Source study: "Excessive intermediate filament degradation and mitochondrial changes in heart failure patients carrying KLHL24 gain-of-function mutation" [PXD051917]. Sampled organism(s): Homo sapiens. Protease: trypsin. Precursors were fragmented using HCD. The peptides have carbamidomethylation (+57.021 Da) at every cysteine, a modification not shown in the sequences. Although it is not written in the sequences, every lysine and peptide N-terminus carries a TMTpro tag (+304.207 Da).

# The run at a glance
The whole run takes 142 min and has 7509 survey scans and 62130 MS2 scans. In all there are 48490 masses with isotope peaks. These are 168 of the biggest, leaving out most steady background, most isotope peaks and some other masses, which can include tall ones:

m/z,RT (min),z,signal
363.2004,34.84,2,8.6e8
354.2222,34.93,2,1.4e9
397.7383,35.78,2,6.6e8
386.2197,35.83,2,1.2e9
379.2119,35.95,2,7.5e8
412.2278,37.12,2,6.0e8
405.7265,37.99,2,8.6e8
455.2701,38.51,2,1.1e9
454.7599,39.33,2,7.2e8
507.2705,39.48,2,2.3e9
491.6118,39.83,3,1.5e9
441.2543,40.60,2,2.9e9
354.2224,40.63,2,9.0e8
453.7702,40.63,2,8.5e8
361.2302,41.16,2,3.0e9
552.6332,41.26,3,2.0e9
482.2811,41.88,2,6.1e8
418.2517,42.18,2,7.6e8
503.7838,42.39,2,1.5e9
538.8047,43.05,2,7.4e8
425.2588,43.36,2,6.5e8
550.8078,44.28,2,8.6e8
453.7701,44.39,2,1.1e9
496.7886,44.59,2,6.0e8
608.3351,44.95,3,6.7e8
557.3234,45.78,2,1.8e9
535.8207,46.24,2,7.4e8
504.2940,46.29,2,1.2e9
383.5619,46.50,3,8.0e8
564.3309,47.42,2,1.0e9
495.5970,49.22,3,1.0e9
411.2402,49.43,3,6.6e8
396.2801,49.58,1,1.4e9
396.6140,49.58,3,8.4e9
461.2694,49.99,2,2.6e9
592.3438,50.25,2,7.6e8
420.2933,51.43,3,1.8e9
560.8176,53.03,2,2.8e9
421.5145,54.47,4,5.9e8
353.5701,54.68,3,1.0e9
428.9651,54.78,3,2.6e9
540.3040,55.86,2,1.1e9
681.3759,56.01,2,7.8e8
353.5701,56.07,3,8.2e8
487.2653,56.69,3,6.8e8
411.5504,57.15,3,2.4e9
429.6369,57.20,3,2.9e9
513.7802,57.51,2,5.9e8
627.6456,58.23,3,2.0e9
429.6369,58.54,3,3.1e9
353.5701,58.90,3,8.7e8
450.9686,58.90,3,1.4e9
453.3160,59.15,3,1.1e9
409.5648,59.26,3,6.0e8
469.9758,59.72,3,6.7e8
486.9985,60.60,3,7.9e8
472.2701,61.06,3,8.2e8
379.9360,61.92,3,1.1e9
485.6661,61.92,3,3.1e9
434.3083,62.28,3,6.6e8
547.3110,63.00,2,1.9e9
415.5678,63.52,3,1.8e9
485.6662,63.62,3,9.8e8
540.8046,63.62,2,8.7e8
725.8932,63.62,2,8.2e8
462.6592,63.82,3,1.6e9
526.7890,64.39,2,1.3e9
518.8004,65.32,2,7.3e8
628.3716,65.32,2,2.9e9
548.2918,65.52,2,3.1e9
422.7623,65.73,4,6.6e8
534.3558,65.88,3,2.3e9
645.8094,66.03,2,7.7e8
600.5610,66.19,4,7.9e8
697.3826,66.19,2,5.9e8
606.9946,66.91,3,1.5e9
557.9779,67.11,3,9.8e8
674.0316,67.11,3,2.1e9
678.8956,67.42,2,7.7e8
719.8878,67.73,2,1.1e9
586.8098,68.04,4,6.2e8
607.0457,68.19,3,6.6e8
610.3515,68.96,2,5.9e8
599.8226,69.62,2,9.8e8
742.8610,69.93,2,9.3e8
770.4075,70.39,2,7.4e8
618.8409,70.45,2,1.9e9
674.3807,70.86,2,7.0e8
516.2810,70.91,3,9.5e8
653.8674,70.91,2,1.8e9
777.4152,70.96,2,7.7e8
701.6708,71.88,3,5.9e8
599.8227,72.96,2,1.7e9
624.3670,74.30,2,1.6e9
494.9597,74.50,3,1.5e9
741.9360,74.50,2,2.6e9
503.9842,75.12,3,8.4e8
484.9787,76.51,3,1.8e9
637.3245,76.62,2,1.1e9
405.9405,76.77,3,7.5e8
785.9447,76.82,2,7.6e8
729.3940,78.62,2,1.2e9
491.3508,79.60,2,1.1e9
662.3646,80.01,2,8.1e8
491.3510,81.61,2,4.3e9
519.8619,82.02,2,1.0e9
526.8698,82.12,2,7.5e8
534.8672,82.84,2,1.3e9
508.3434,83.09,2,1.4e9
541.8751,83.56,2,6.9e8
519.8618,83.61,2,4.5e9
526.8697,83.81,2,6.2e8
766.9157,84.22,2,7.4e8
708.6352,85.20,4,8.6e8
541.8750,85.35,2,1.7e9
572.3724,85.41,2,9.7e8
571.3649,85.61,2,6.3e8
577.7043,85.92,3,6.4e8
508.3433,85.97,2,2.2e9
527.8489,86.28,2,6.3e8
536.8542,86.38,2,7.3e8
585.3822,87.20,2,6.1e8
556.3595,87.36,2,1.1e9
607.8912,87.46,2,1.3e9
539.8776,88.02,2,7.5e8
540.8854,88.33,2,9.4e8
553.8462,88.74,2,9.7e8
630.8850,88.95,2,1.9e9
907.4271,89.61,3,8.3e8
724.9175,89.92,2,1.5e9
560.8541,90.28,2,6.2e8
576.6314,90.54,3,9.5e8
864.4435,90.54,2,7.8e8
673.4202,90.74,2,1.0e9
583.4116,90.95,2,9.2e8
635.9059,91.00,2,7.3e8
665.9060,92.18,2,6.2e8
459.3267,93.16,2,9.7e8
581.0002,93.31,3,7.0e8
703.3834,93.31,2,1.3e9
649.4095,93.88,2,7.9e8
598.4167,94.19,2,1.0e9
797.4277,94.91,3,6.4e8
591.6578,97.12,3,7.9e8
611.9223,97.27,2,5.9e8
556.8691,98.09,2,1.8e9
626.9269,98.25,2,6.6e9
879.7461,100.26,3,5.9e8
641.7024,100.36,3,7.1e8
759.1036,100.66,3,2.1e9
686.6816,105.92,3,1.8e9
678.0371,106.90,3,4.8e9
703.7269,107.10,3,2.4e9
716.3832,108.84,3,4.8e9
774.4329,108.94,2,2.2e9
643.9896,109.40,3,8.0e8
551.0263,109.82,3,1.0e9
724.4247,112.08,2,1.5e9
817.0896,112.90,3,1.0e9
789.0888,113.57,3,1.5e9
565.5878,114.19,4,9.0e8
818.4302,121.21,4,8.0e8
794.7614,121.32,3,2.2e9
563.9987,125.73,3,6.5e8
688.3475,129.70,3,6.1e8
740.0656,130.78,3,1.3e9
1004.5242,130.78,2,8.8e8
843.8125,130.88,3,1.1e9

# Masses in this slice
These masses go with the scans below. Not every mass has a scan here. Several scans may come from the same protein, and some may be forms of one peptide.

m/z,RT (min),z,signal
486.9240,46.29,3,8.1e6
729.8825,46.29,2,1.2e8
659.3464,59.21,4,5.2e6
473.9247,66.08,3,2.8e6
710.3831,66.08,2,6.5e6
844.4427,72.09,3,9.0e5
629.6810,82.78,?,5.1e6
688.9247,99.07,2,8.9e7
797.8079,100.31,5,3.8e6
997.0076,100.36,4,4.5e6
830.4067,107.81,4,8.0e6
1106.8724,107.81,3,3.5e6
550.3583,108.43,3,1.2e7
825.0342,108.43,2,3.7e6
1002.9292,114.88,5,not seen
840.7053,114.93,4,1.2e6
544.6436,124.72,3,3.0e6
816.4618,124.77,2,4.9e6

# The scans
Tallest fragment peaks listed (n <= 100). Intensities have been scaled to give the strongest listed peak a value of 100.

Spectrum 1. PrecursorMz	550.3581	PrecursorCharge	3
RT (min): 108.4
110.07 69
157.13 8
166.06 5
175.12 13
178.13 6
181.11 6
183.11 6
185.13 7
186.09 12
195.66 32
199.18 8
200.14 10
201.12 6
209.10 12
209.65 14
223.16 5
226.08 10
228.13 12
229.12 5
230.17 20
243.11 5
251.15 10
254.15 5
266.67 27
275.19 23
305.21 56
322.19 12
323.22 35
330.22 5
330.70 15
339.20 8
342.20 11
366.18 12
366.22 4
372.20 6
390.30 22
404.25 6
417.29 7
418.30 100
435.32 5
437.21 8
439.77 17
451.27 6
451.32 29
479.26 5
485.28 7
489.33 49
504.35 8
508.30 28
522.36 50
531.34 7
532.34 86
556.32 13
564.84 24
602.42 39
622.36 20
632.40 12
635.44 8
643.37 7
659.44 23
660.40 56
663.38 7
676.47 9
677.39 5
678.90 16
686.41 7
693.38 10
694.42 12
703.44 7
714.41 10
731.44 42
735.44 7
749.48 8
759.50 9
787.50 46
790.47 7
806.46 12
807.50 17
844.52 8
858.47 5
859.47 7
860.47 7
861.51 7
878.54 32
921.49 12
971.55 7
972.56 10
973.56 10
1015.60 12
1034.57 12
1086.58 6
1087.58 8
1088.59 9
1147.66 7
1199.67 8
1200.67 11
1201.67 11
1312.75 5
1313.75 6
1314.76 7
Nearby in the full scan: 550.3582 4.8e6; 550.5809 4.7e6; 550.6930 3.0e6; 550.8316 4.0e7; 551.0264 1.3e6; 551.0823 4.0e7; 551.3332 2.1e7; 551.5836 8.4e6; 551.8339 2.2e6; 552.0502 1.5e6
Putative peptide: LALGQINIAK
ID confidence: confident
From: GTP-binding protein 4 (GTPBP4, Q9BZE4)
Fragment annotation: 305.21 = cleaved tag | 390.30 = a1 | 418.30 = b1 | 451.32 = y1 | 489.33 = b2 | 504.35 = y2-H2O | 522.36 = y2 | 602.42 = b3 | 635.44 = y3 | 659.44 = b4 | 749.48 = y4 | 759.50 = a5 | 787.50 = b5

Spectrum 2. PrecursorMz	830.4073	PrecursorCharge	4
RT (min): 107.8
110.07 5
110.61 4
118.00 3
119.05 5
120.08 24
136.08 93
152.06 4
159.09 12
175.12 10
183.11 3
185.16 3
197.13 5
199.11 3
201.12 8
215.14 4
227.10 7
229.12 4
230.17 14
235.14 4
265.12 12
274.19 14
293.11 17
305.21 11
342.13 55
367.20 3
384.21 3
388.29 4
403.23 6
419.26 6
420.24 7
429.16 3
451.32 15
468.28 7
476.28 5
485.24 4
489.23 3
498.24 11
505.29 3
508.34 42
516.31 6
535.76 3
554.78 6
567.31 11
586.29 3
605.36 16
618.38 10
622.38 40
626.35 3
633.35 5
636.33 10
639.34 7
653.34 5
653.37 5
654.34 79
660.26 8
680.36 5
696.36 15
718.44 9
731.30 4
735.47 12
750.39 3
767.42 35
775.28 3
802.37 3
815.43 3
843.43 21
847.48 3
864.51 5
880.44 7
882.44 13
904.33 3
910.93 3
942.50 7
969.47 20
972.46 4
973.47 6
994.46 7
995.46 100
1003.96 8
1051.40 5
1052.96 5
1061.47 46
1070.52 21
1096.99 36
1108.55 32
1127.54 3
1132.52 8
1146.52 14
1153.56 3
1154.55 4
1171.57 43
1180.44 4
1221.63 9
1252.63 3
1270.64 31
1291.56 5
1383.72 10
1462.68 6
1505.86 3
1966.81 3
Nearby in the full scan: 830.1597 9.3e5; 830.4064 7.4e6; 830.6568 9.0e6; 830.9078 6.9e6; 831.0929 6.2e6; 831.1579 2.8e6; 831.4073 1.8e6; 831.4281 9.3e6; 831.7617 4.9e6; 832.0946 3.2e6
Putative peptide: NGYGFVEFEDSRDADDAVYELNGK
ID confidence: confident
From: Serine/arginine-rich splicing factor 6 (SRSF6, Q13247)
Fragment annotation: 120.08 = imm(F) | 136.08 = imm(Y) | 305.21 = cleaved tag | 419.26 = b1 | 451.32 = y1 | 476.28 = b2 | 508.34 = y2 | 605.36 = y3-NH3 | 622.38 = y3 | 639.34 = b3 | 696.36 = b4 | 718.44 = y4-NH3 | 735.47 = y4 | 815.43 = a5 | 843.43 = b5 | 847.48 = y5-NH3 | 864.51 = y5 | 910.93 = b13²⁺ | 942.50 = b6 | 1003.96 = b15²⁺ | 1052.96 = b16-NH3²⁺ | 1061.47 = b16²⁺ | 1096.99 = b17²⁺ | 1146.52 = b18²⁺ | 1462.68 = b10

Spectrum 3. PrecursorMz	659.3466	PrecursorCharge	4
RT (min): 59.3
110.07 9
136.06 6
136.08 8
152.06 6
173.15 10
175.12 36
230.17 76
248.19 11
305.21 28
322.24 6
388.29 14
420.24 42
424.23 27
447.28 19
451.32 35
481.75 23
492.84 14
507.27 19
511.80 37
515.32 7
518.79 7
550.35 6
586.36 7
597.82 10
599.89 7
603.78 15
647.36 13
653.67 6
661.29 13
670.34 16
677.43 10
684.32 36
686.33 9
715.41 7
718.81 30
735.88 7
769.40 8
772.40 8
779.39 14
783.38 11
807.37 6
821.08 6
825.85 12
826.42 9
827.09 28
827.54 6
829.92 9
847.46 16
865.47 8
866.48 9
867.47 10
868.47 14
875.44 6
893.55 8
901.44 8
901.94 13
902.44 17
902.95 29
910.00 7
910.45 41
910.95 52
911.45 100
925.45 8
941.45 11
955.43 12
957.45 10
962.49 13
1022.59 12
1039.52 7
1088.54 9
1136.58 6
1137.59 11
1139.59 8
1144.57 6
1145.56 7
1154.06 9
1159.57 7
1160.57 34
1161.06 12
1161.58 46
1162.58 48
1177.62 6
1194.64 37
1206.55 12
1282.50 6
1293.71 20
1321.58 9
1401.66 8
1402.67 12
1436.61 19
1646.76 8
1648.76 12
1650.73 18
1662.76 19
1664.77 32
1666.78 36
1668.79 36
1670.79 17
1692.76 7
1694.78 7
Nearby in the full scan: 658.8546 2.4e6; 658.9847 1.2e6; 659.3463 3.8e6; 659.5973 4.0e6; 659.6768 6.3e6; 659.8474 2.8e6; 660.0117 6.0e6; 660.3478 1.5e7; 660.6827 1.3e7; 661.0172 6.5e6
Putative peptide: RAAEDDEDDDVDTKK
ID confidence: confident
From: Prothymosin alpha (PTMA, P06454)
Fragment annotation: 305.21 = cleaved tag | 424.23 = b5²⁺ | 451.32 = y1 | 481.75 = b6²⁺ | 492.84 = y3²⁺ | 515.32 = b2-NH3 | 550.35 = y4²⁺ | 586.36 = b3-NH3 | 599.89 = y5²⁺ | 603.78 = b8²⁺ | 661.29 = b9²⁺ | 715.41 = b4-NH3 | 718.81 = b10²⁺ | 825.85 = b12²⁺ | 847.46 = b5 | 962.49 = b6 | 1206.55 = b8 | 1321.58 = b9 | 1436.61 = b10

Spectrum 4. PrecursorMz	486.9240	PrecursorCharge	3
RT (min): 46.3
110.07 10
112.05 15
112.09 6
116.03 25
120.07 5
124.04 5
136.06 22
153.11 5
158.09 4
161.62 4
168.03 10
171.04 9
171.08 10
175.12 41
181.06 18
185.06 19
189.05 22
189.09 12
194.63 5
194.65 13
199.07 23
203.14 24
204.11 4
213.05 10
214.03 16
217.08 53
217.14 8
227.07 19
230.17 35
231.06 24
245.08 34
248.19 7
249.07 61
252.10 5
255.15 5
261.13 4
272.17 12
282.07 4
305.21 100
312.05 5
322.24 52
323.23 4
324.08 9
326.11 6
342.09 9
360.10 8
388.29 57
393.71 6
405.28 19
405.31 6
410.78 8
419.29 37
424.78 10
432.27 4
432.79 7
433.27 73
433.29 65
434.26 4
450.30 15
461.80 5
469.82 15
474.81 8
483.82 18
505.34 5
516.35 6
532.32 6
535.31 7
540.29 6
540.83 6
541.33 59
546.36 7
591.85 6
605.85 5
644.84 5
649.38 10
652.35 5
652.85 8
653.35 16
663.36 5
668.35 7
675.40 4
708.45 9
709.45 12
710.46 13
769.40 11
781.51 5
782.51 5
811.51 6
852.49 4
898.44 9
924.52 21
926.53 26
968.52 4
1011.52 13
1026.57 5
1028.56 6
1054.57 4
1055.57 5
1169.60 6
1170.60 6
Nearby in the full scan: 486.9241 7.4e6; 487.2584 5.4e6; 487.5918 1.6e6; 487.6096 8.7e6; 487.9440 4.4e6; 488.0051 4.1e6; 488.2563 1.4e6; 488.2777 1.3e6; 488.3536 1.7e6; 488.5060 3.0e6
Putative peptide: QKTDEDD
ID confidence: confident
From: Prothymosin alpha (PTMA, P06454)
Fragment annotation: 116.03 = y1-H2O | 231.06 = y2-H2O | 249.07 = y2 | 305.21 = cleaved tag | 360.10 = y3-H2O | 405.28 = a1 | 424.78 = b2-NH3²⁺ | 433.27 = b1 | 433.29 = b2²⁺ | 474.81 = b3-H2O²⁺ | 483.82 = b3²⁺ | 532.32 = b4-H2O²⁺ | 541.33 = b4²⁺ | 605.85 = b5²⁺ | 649.38 = int(KTD) | 663.36 = b6²⁺

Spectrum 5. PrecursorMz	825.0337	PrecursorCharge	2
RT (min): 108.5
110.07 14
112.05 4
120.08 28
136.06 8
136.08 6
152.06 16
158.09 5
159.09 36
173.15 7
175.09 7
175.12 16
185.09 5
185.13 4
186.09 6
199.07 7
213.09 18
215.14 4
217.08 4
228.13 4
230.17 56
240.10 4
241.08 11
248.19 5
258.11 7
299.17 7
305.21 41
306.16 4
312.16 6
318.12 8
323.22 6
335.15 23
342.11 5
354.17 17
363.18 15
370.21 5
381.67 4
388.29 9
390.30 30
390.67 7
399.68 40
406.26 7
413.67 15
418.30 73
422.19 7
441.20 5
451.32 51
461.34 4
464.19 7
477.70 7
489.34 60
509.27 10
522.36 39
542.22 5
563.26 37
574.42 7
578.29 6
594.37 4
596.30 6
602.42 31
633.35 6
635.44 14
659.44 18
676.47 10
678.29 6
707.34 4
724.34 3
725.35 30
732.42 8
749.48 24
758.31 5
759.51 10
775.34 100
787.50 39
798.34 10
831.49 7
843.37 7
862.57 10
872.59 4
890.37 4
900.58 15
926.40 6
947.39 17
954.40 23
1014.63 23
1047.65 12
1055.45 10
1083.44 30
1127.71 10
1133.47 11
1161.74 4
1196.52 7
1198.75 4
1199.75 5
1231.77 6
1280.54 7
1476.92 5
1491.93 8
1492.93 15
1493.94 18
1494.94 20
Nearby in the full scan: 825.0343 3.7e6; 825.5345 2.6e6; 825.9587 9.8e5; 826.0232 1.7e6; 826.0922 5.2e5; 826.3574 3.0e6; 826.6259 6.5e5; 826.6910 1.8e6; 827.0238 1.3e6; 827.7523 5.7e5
The same neutral mass as scan 1, in a different charge state and at about the same time. Recurring here: that scan's b2, b3, b4, b5, y1, y2, y3 and y4.
Putative peptide: LALGQINIAK
ID confidence: confident
From: GTP-binding protein 4 (GTPBP4, Q9BZE4)
Fragment annotation: 299.17 = int(LGQ) | 305.21 = cleaved tag | 370.21 = int(ALGQ) | 390.30 = a1 | 418.30 = b1 | 451.32 = y1 | 461.34 = a2 | 489.34 = b2 | 522.36 = y2 | 574.42 = a3 | 602.42 = b3 | 635.44 = y3 | 659.44 = b4 | 749.48 = y4 | 759.51 = a5 | 787.50 = b5 | 862.57 = y5 | 872.59 = a6 | 900.58 = b6 | 1014.63 = b7 | 1047.65 = y7 | 1127.71 = b8 | 1198.75 = b9 | 1199.75 = b9+i | 1231.77 = y9

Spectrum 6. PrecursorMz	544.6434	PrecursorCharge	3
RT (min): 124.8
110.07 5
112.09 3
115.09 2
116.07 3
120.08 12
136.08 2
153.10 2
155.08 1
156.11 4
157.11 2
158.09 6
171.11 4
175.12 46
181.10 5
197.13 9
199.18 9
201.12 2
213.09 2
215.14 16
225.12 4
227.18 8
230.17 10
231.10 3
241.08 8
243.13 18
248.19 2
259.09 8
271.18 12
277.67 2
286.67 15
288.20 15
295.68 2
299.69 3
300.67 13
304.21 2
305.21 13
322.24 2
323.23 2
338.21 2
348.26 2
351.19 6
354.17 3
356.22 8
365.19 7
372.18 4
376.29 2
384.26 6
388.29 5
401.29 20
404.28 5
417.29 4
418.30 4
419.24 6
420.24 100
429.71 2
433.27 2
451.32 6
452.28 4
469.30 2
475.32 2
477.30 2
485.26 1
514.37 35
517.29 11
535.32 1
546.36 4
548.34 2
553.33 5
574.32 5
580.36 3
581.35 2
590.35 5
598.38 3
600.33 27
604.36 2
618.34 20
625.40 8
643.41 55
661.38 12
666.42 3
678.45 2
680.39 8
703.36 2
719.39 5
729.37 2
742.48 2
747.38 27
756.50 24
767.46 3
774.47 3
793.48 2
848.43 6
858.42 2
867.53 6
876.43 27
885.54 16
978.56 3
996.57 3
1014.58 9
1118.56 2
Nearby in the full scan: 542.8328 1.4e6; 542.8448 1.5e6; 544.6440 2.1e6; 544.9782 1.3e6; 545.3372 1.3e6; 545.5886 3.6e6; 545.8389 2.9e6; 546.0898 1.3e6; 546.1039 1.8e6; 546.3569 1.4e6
Putative peptide: DPTEEIEILLR
ID confidence: confident
From: Ribosomal protein S6 kinase alpha-3 (RPS6KA3, P51812)
Fragment annotation: 112.09 = imm(R-NH3) | 157.11 = y1-H2O | 158.09 = y1-NH3 | 175.12 = y1 | 199.18 = int(IL-CO) | 213.09 = int(TE-H2O) | 215.14 = int(EI-CO) | 225.12 = int(EI-H2O) | 227.18 = int(IL) | 231.10 = int(TE) | 241.08 = int(EE-H2O) | 243.13 = int(EI) | 259.09 = int(EE) | 271.18 = y2-NH3 | 288.20 = y2 | 305.21 = cleaved tag | 338.21 = int(IEI-H2O) | 354.17 = int(EEI-H2O) | 356.22 = int(IEI) | 372.18 = int(EEI) | 384.26 = y3-NH3 | 401.29 = y3 | 420.24 = b1 | 469.30 = int(IEIL) | 485.26 = int(EIEI) | 514.37 = y4 | 517.29 = b2 | 590.35 = a3 | 600.33 = b3-H2O | 618.34 = b3 | 625.40 = y5-H2O | 643.41 = y5 | 719.39 = a4 | 729.37 = b4-H2O | 747.38 = b4 | 756.50 = y6 | 848.43 = a5 | 858.42 = b5-H2O | 867.53 = y7-H2O | 876.43 = b5 | 885.54 = y7 | 996.57 = y8-H2O | 1014.58 = y8 | 1118.56 = b7

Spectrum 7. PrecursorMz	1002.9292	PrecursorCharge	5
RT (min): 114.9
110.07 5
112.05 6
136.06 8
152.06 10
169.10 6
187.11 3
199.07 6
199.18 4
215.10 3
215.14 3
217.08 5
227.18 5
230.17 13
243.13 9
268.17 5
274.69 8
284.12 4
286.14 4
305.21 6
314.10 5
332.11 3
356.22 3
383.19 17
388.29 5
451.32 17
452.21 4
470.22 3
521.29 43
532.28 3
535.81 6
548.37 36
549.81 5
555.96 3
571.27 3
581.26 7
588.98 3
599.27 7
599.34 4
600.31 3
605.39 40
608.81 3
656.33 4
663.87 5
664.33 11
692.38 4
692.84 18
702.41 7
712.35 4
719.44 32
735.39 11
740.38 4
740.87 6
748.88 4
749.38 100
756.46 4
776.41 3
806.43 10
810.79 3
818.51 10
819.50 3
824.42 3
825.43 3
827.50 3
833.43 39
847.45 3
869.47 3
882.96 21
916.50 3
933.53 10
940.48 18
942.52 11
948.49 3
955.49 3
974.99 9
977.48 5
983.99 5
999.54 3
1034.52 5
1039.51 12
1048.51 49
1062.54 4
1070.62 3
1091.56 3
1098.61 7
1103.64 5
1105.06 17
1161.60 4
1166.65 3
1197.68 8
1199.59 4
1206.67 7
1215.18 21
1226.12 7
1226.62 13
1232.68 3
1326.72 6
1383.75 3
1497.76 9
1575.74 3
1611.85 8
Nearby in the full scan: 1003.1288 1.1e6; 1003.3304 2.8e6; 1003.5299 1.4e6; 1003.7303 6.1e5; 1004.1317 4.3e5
Putative peptide: TDPGTATNHQGLPAVDSEILEMPPEKADGVVEGIDVNGPK
ID confidence: confident
From: UBX domain-containing protein 7 (UBXN7, O94888)
Fragment annotation: 110.07 = imm(H) | 169.10 = int(PA) | 187.11 = int(VD-CO) | 199.07 = int(SE-H2O) | 199.18 = int(IL-CO) | 215.10 = int(VD) | 215.14 = int(EI-CO) | 217.08 = int(SE) | 227.18 = int(IL) | 243.13 = int(EI) | 268.17 = int(GLP) | 274.69 = y2²⁺ | 286.14 = int(AVD) | 305.21 = cleaved tag | 314.10 = int(DSE-H2O) | 332.11 = int(DSE) | 356.22 = int(EIL) | 383.19 = int(PAVD) | 451.32 = y1 | 470.22 = int(PAVDS) | 521.29 = b2 | 548.37 = y2 | 599.27 = int(PAVDSE) | 600.31 = b9²⁺ | 605.39 = y3 | 664.33 = b10²⁺ | 692.84 = b11²⁺ | 702.41 = y4-NH3 | 719.44 = y4 | 740.38 = b12-H2O²⁺ | 740.87 = b12-NH3²⁺ | 749.38 = b12²⁺ | 756.46 = int(PPEK) | 776.41 = b5 | 818.51 = y5 | 824.42 = b14-H2O²⁺ | 827.50 = int(PPEKA) | 833.43 = b14²⁺ | 847.45 = b6 | 882.96 = b15²⁺ | 916.50 = y6-NH3 | 933.53 = y6 | 940.48 = b16²⁺ | 942.52 = int(PPEKAD) | 948.49 = b7 | 974.99 = b17-H2O²⁺ | 983.99 = b17²⁺ | 1039.51 = b18-H2O²⁺ | 1048.51 = b18²⁺ | 1062.54 = b8 | 1103.64 = y8 | 1105.06 = b19²⁺ | 1161.60 = b20²⁺ | 1166.65 = y17²⁺ | 1199.59 = b9 | 1206.67 = y18-NH3²⁺ | 1215.18 = y18²⁺ | 1226.12 = b21²⁺ | 1226.62 = b21²⁺+i | 1232.68 = y9 | 1497.76 = b12

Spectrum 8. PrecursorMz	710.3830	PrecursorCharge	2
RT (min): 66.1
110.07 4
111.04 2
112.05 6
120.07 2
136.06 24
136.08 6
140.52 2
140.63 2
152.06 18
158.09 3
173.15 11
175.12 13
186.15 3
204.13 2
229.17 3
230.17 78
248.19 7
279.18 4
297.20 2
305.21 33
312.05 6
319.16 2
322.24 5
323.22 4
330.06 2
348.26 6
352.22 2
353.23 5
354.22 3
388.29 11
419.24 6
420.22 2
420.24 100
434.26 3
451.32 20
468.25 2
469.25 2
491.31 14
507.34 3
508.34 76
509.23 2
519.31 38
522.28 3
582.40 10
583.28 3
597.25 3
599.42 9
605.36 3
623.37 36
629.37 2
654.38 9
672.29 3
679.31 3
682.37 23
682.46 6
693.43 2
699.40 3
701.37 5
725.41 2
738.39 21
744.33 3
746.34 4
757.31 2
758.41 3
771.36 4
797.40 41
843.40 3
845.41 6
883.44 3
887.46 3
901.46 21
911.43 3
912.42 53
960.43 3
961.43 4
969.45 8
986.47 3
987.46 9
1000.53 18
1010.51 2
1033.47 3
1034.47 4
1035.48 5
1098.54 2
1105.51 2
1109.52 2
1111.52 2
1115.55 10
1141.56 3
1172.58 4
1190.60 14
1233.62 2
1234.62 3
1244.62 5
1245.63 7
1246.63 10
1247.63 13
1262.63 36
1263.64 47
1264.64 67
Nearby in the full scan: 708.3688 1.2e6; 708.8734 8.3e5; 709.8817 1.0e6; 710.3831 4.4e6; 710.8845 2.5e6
Putative peptide: DVYDDGK
ID confidence: confident
From: Ribosomal protein S6 kinase alpha-3 (RPS6KA3, P51812) (or a close relative)
Fragment annotation: 136.08 = imm(Y) | 305.21 = cleaved tag | 420.24 = b1 | 451.32 = y1 | 491.31 = a2 | 508.34 = y2 | 519.31 = b2 | 605.36 = y3-H2O | 623.37 = y3 | 654.38 = a3 | 682.37 = b3 | 738.39 = y4 | 797.40 = b4 | 883.44 = y5-H2O | 901.46 = y5 | 912.42 = b5 | 969.45 = b6 | 1000.53 = y6

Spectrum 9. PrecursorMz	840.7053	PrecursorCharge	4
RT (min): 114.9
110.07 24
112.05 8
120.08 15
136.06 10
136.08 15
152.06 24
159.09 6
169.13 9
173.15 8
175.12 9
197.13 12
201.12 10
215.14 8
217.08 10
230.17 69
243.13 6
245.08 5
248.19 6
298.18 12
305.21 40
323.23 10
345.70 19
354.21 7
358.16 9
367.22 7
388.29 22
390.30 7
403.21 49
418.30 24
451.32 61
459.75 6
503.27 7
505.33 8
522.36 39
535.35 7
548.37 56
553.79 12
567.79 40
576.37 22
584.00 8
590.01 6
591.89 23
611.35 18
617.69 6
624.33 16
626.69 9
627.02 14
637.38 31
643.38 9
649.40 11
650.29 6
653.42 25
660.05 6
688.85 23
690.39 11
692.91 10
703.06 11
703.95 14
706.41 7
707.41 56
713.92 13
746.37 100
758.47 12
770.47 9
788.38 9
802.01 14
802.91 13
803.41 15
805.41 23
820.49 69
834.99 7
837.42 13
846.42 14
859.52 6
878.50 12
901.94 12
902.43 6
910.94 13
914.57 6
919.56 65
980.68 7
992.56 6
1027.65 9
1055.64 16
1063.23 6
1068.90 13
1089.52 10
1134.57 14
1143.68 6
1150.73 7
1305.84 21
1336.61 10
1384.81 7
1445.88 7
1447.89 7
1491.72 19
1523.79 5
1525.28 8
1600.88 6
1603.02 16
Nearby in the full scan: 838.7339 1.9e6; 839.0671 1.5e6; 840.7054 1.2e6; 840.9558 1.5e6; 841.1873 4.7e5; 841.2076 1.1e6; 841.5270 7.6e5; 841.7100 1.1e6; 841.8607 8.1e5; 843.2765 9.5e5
Putative peptide: RNDDISELEDLSELEDLKDAK
ID confidence: confident
From: SWI/SNF-related matrix-associated actin-dependent regulator of chromatin subfamily A containing DEAD/H box 1 (SMARCAD1, Q9H4L7)
Fragment annotation: 305.21 = cleaved tag | 345.70 = b3²⁺ | 358.16 = int(LED) | 403.21 = b4²⁺ | 451.32 = y1 | 459.75 = b5²⁺ | 503.27 = b6²⁺ | 505.33 = y2-NH3 | 522.36 = y2 | 535.35 = y4²⁺ | 567.79 = b7²⁺ | 591.89 = y5²⁺ | 624.33 = b8²⁺ | 637.38 = y3 | 649.40 = y6²⁺ | 688.85 = b9²⁺ | 690.39 = b3 | 713.92 = y7²⁺ | 746.37 = b10²⁺ | 770.47 = y8²⁺ | 788.38 = b4-NH3 | 802.91 = b11²⁺ | 803.41 = b11²⁺+i | 805.41 = b4 | 834.99 = y9²⁺ | 837.42 = b12-H2O²⁺ | 846.42 = b12²⁺ | 878.50 = y10²⁺ | 901.94 = b13-H2O²⁺ | 902.43 = b13-NH3²⁺ | 910.94 = b13²⁺ | 992.56 = y12²⁺ | 1089.52 = b16²⁺ | 1134.57 = b7 | 1491.72 = b10
Probable co-eluting peptide: LSAMLVPVTPEVKPK/3 at m/z 841.19, with 548.37 = y2 | 576.37 = b3 | 707.41 = b4 | 820.49 = b5 | 919.56 = b6 | 980.68 = y3 | 1305.84 = y6 | 1603.02 = y9

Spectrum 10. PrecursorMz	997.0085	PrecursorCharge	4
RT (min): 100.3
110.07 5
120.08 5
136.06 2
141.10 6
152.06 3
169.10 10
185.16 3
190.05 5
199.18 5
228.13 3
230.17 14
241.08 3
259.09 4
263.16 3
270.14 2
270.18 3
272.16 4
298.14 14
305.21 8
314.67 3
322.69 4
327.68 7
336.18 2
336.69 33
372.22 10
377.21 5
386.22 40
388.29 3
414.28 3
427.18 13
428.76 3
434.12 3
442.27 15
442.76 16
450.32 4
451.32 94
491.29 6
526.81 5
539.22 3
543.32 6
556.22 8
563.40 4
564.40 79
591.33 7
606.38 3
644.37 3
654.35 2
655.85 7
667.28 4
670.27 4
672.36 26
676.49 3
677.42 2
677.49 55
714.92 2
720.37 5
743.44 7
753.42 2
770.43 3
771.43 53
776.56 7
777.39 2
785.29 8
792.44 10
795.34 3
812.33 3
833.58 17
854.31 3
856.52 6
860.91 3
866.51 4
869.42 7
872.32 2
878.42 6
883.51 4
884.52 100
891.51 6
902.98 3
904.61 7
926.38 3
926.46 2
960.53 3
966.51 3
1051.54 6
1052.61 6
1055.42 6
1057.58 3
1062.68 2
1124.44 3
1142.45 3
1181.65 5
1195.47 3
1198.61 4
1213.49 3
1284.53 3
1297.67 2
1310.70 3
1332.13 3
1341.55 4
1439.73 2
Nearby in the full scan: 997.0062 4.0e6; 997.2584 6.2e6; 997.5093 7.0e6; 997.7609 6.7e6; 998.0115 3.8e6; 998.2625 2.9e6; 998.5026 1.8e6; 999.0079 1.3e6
Putative peptide: HTEVLPAEEENDSLGADGTHGAGAMESAAGVLIK
ID confidence: confident
From: Enhancer of mRNA-decapping protein 4 (EDC4, Q6P2E9)
Fragment annotation: 110.07 = imm(H) | 141.10 = int(PA-CO) | 169.10 = int(PA) | 228.13 = int(AGV) | 241.08 = int(EE-H2O) | 259.09 = int(EE) | 263.16 = b2-H2O²⁺ | 270.18 = int(GVL) | 272.16 = b2²⁺ | 298.14 = int(PAE) | 305.21 = cleaved tag | 327.68 = b3-H2O²⁺ | 336.69 = b3²⁺ | 377.21 = b4-H2O²⁺ | 386.22 = b4²⁺ | 414.28 = a1 | 427.18 = int(PAEE) | 442.27 = b1 | 442.76 = b5²⁺ | 451.32 = y1 | 491.29 = b6²⁺ | 526.81 = b7²⁺ | 543.32 = b2 | 556.22 = int(PAEEE) | 564.40 = y2 | 591.33 = b8²⁺ | 644.37 = a3 | 654.35 = b3-H2O | 655.85 = b9²⁺ | 670.27 = int(PAEEEN) | 672.36 = b3 | 677.49 = y3 | 720.37 = b10²⁺ | 743.44 = a4 | 753.42 = b4-H2O | 771.43 = b4 | 776.56 = y4 | 777.39 = b11²⁺ | 833.58 = y5 | 856.52 = a5 | 866.51 = b5-H2O | 869.42 = b13-H2O²⁺ | 878.42 = b13²⁺ | 884.52 = b5 | 904.61 = y6 | 926.46 = b14-NH3²⁺ | 1052.61 = b7 | 1062.68 = y8 | 1181.65 = b8 | 1310.70 = b9 | 1332.13 = b24²⁺ | 1439.73 = b10

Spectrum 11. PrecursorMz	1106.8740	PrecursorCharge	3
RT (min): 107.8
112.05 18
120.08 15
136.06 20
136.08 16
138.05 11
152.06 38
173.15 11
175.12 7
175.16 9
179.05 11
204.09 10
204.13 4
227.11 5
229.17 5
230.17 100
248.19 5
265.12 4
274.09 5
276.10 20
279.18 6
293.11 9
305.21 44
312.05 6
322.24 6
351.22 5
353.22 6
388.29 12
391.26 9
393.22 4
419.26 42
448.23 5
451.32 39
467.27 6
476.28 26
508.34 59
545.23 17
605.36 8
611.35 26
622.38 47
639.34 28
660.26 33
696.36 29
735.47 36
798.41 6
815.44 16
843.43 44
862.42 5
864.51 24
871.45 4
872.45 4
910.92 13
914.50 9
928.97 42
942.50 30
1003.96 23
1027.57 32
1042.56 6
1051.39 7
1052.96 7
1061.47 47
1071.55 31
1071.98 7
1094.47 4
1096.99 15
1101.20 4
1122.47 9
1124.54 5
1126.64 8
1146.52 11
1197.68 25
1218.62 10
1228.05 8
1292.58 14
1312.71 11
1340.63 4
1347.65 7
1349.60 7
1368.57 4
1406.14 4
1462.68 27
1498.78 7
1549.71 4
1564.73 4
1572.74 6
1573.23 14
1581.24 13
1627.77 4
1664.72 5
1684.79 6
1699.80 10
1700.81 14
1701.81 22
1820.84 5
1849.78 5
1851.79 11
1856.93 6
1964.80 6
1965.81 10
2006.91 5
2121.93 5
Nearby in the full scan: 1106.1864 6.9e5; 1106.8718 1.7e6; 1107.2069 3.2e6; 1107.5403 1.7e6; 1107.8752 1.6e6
Same neutral mass as scan 2, in a different charge state and at about the same time. The peaks in common include scan 2's b16²⁺, b17²⁺, b18²⁺, y1, y2, y3, y4 and y5.
Putative peptide: NGYGFVEFEDSRDADDAVYELNGK
ID confidence: confident
From: Serine/arginine-rich splicing factor 6 (SRSF6, Q13247)
Fragment annotation: 120.08 = imm(F) | 136.08 = imm(Y) | 265.12 = int(YE-CO) | 293.11 = int(YE) | 305.21 = cleaved tag | 391.26 = a1 | 419.26 = b1 | 451.32 = y1 | 476.28 = b2 | 508.34 = y2 | 605.36 = y3-NH3 | 611.35 = a3 | 622.38 = y3 | 639.34 = b3 | 696.36 = b4 | 735.47 = y4 | 815.44 = a5 | 843.43 = b5 | 864.51 = y5 | 910.92 = b13²⁺ | 914.50 = a6 | 928.97 = y14²⁺ | 942.50 = b6 | 1003.96 = b15²⁺ | 1027.57 = y6 | 1052.96 = b16-NH3²⁺ | 1061.47 = b16²⁺ | 1071.55 = b7 | 1096.99 = b17²⁺ | 1101.20 = parent-NH3³⁺ | 1124.54 = y17²⁺ | 1126.64 = y7 | 1146.52 = b18²⁺ | 1197.68 = y8 | 1218.62 = b8 | 1228.05 = b19²⁺ | 1292.58 = b20²⁺ | 1312.71 = y9 | 1340.63 = y21²⁺ | 1347.65 = b9 | 1406.14 = b22²⁺ | 1462.68 = b10 | 1498.78 = y11 | 1549.71 = b11 | 1820.84 = b13 | 1856.93 = y14 | 2006.91 = b15 | 2121.93 = b16

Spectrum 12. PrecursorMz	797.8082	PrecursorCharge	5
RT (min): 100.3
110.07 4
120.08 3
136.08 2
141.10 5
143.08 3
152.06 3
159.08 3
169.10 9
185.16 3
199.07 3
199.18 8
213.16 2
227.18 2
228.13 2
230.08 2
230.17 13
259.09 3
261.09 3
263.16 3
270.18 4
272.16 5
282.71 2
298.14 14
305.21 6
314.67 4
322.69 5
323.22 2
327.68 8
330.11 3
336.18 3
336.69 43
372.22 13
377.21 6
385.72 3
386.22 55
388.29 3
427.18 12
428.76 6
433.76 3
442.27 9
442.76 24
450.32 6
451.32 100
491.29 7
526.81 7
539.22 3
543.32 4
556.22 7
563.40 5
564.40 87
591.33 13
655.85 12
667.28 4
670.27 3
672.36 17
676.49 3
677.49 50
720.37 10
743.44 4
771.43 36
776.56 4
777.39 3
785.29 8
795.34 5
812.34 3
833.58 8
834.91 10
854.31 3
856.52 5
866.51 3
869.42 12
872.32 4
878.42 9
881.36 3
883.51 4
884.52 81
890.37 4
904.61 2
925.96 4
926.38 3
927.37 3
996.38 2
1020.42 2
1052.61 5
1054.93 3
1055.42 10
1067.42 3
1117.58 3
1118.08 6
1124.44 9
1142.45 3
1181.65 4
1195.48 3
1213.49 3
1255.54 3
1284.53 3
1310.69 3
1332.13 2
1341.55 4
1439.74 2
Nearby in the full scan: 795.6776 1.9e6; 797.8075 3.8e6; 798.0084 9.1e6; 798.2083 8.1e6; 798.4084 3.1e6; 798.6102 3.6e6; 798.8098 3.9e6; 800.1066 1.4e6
The same neutral mass as scan 10, at another charge and at about the same time. Shared peaks include scan 10's b13²⁺, b24²⁺, y1, y2, y3, y4, y5 and y6.
Putative peptide: HTEVLPAEEENDSLGADGTHGAGAMESAAGVLIK
ID confidence: confident
From: Enhancer of mRNA-decapping protein 4 (EDC4, Q6P2E9)
Fragment annotation: 110.07 = imm(H) | 141.10 = int(PA-CO) | 143.08 = int(AA) | 159.08 = int(GT) | 169.10 = int(PA) | 185.16 = int(VL-CO) | 199.18 = int(LI-CO) | 213.16 = int(VL) | 227.18 = int(LI) | 228.13 = int(AGV) | 230.08 = int(ND) | 259.09 = int(EE) | 261.09 = int(ME) | 263.16 = b2-H2O²⁺ | 270.18 = int(GVL) | 272.16 = b2²⁺ | 282.71 = y2²⁺ | 298.14 = int(PAE) | 305.21 = cleaved tag | 327.68 = b3-H2O²⁺ | 336.69 = b3²⁺ | 377.21 = b4-H2O²⁺ | 386.22 = b4²⁺ | 427.18 = int(PAEE) | 433.76 = b5-H2O²⁺ | 442.27 = b1 | 442.76 = b5²⁺ | 451.32 = y1 | 491.29 = b6²⁺ | 526.81 = b7²⁺ | 543.32 = b2 | 556.22 = int(PAEEE) | 564.40 = y2 | 591.33 = b8²⁺ | 655.85 = b9²⁺ | 670.27 = int(PAEEEN) | 672.36 = b3 | 677.49 = y3 | 720.37 = b10²⁺ | 743.44 = a4 | 771.43 = b4 | 776.56 = y4 | 777.39 = b11²⁺ | 833.58 = y5 | 834.91 = b12²⁺ | 856.52 = a5 | 866.51 = b5-H2O | 869.42 = b13-H2O²⁺ | 878.42 = b13²⁺ | 884.52 = b5 | 904.61 = y6 | 925.96 = b14-H2O²⁺ | 1052.61 = b7 | 1181.65 = b8 | 1310.69 = b9 | 1332.13 = b24²⁺ | 1439.74 = b10

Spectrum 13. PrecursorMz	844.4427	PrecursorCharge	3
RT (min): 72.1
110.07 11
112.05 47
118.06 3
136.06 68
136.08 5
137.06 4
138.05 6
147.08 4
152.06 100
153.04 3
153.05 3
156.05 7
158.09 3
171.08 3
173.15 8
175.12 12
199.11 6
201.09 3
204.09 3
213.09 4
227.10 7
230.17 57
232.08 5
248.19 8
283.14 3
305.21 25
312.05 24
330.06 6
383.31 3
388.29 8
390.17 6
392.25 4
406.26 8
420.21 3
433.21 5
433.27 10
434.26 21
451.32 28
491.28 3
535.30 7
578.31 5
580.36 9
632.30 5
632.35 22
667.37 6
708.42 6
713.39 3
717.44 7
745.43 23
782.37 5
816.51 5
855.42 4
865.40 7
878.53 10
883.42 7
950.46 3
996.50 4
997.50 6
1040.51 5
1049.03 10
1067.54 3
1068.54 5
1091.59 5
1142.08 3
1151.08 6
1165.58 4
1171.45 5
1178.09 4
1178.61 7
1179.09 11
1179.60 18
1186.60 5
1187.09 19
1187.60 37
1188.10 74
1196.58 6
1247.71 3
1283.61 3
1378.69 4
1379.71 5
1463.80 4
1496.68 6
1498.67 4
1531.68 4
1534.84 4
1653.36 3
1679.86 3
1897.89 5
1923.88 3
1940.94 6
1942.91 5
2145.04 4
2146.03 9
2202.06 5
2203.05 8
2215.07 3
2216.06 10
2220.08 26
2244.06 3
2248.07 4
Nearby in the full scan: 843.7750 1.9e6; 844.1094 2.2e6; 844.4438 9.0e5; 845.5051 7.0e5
Putative peptide: ETCSTLAESPRN[+0.9840]GLQEK isolated at M+2
ID confidence: probable
From: Enhancer of mRNA-decapping protein 4 (EDC4, Q6P2E9)
Fragment annotation: 305.21 = cleaved tag | 406.26 = a1 | 434.26 = b1 | 451.32 = y1 | 535.30 = b2 | 580.36 = y2 | 667.37 = y9²⁺ | 708.42 = y3 | 782.37 = b4 | 855.42 = a5 | 865.40 = b5-H2O | 878.53 = y5 | 883.42 = b5 | 996.50 = b6 | 997.50 = b6+i | 1067.54 = b7 | 1068.54 = b7+i | 1196.58 = b8 | 1283.61 = b9

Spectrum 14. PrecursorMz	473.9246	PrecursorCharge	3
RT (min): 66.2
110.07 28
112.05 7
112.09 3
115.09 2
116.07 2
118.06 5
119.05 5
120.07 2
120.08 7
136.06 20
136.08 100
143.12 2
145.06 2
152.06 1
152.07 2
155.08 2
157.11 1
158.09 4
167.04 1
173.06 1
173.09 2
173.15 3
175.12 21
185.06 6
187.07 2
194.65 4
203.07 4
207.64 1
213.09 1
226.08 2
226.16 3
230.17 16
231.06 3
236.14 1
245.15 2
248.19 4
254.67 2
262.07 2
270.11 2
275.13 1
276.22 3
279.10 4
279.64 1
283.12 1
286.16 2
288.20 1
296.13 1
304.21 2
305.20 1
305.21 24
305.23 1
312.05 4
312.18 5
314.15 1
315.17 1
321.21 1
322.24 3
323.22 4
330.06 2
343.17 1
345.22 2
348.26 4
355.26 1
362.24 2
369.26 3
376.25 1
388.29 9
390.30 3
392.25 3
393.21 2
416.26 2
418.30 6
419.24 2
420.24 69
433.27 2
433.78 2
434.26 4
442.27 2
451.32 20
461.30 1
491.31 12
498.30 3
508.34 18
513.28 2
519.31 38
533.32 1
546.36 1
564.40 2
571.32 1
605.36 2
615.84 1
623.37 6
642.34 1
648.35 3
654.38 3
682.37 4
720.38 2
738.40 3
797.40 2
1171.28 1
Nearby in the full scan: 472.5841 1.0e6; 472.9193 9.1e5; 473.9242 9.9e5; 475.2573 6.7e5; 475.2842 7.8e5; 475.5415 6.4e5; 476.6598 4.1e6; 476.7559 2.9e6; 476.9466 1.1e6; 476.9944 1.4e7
Same neutral mass as scan 8, in a different charge state and at about the same time. The peaks in common include scan 8's b1, b2, b3, b4, y1, y2, y3 and y4.
Putative peptide: DVYDDGK
ID confidence: confident
From: Ribosomal protein S6 kinase alpha-3 (RPS6KA3, P51812) (or a close relative)
Fragment annotation: 136.08 = imm(Y) | 145.06 = int(DG-CO) | 173.06 = int(DG) | 203.07 = int(DD-CO) | 226.16 = y1²⁺ | 231.06 = int(DD) | 254.67 = y2²⁺ | 279.10 = int(YD) | 305.21 = cleaved tag | 392.25 = a1 | 420.24 = b1 | 451.32 = y1 | 491.31 = a2 | 508.34 = y2 | 519.31 = b2 | 605.36 = y3-H2O | 623.37 = y3 | 654.38 = a3 | 682.37 = b3 | 720.38 = y4-H2O | 738.40 = y4 | 797.40 = b4

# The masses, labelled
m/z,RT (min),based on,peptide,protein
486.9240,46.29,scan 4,QKTDEDD,PTMA
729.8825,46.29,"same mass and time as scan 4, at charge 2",QKTDEDD,PTMA
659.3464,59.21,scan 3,RAAEDDEDDDVDTKK,PTMA
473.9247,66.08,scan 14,DVYDDGK,RPS6KA3 (or a close relative)
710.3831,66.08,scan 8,DVYDDGK,RPS6KA3 (or a close relative)
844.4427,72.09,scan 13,ETCSTLAESPRN[+0.9840]GLQEK isolated at M+2,EDC4
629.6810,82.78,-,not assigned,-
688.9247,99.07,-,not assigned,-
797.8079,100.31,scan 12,HTEVLPAEEENDSLGADGTHGAGAMESAAGVLIK,EDC4
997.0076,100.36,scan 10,HTEVLPAEEENDSLGADGTHGAGAMESAAGVLIK,EDC4
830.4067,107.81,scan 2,NGYGFVEFEDSRDADDAVYELNGK,SRSF6
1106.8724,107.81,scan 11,NGYGFVEFEDSRDADDAVYELNGK,SRSF6
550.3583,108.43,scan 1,LALGQINIAK,GTPBP4
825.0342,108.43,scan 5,LALGQINIAK,GTPBP4
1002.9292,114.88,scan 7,TDPGTATNHQGLPAVDSEILEMPPEKADGVVEGIDVNGPK,UBXN7
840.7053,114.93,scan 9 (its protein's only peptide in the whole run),RNDDISELEDLSELEDLKDAK,SMARCAD1 (rests on one peptide)
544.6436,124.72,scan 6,DPTEEIEILLR,RPS6KA3
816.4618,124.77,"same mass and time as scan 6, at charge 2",DPTEEIEILLR,RPS6KA3

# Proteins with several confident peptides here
- Scans 3 and 4: 2 peptides of Prothymosin alpha (PTMA, P06454). These scans cover residues 90-111 of its 111 residues.
- Scans 6, 8 and 14: 2 peptides of Ribosomal protein S6 kinase alpha-3 (RPS6KA3, P51812). These scans cover residues 459-469 and 481-487 of its 740 residues. 1 of the peptides could also come from a close relative.
- Scans 10, 12 and 13: 2 peptides of Enhancer of mRNA-decapping protein 4 (EDC4, Q6P2E9). These scans cover residues 474-507 and 836-852 of its 1401 residues.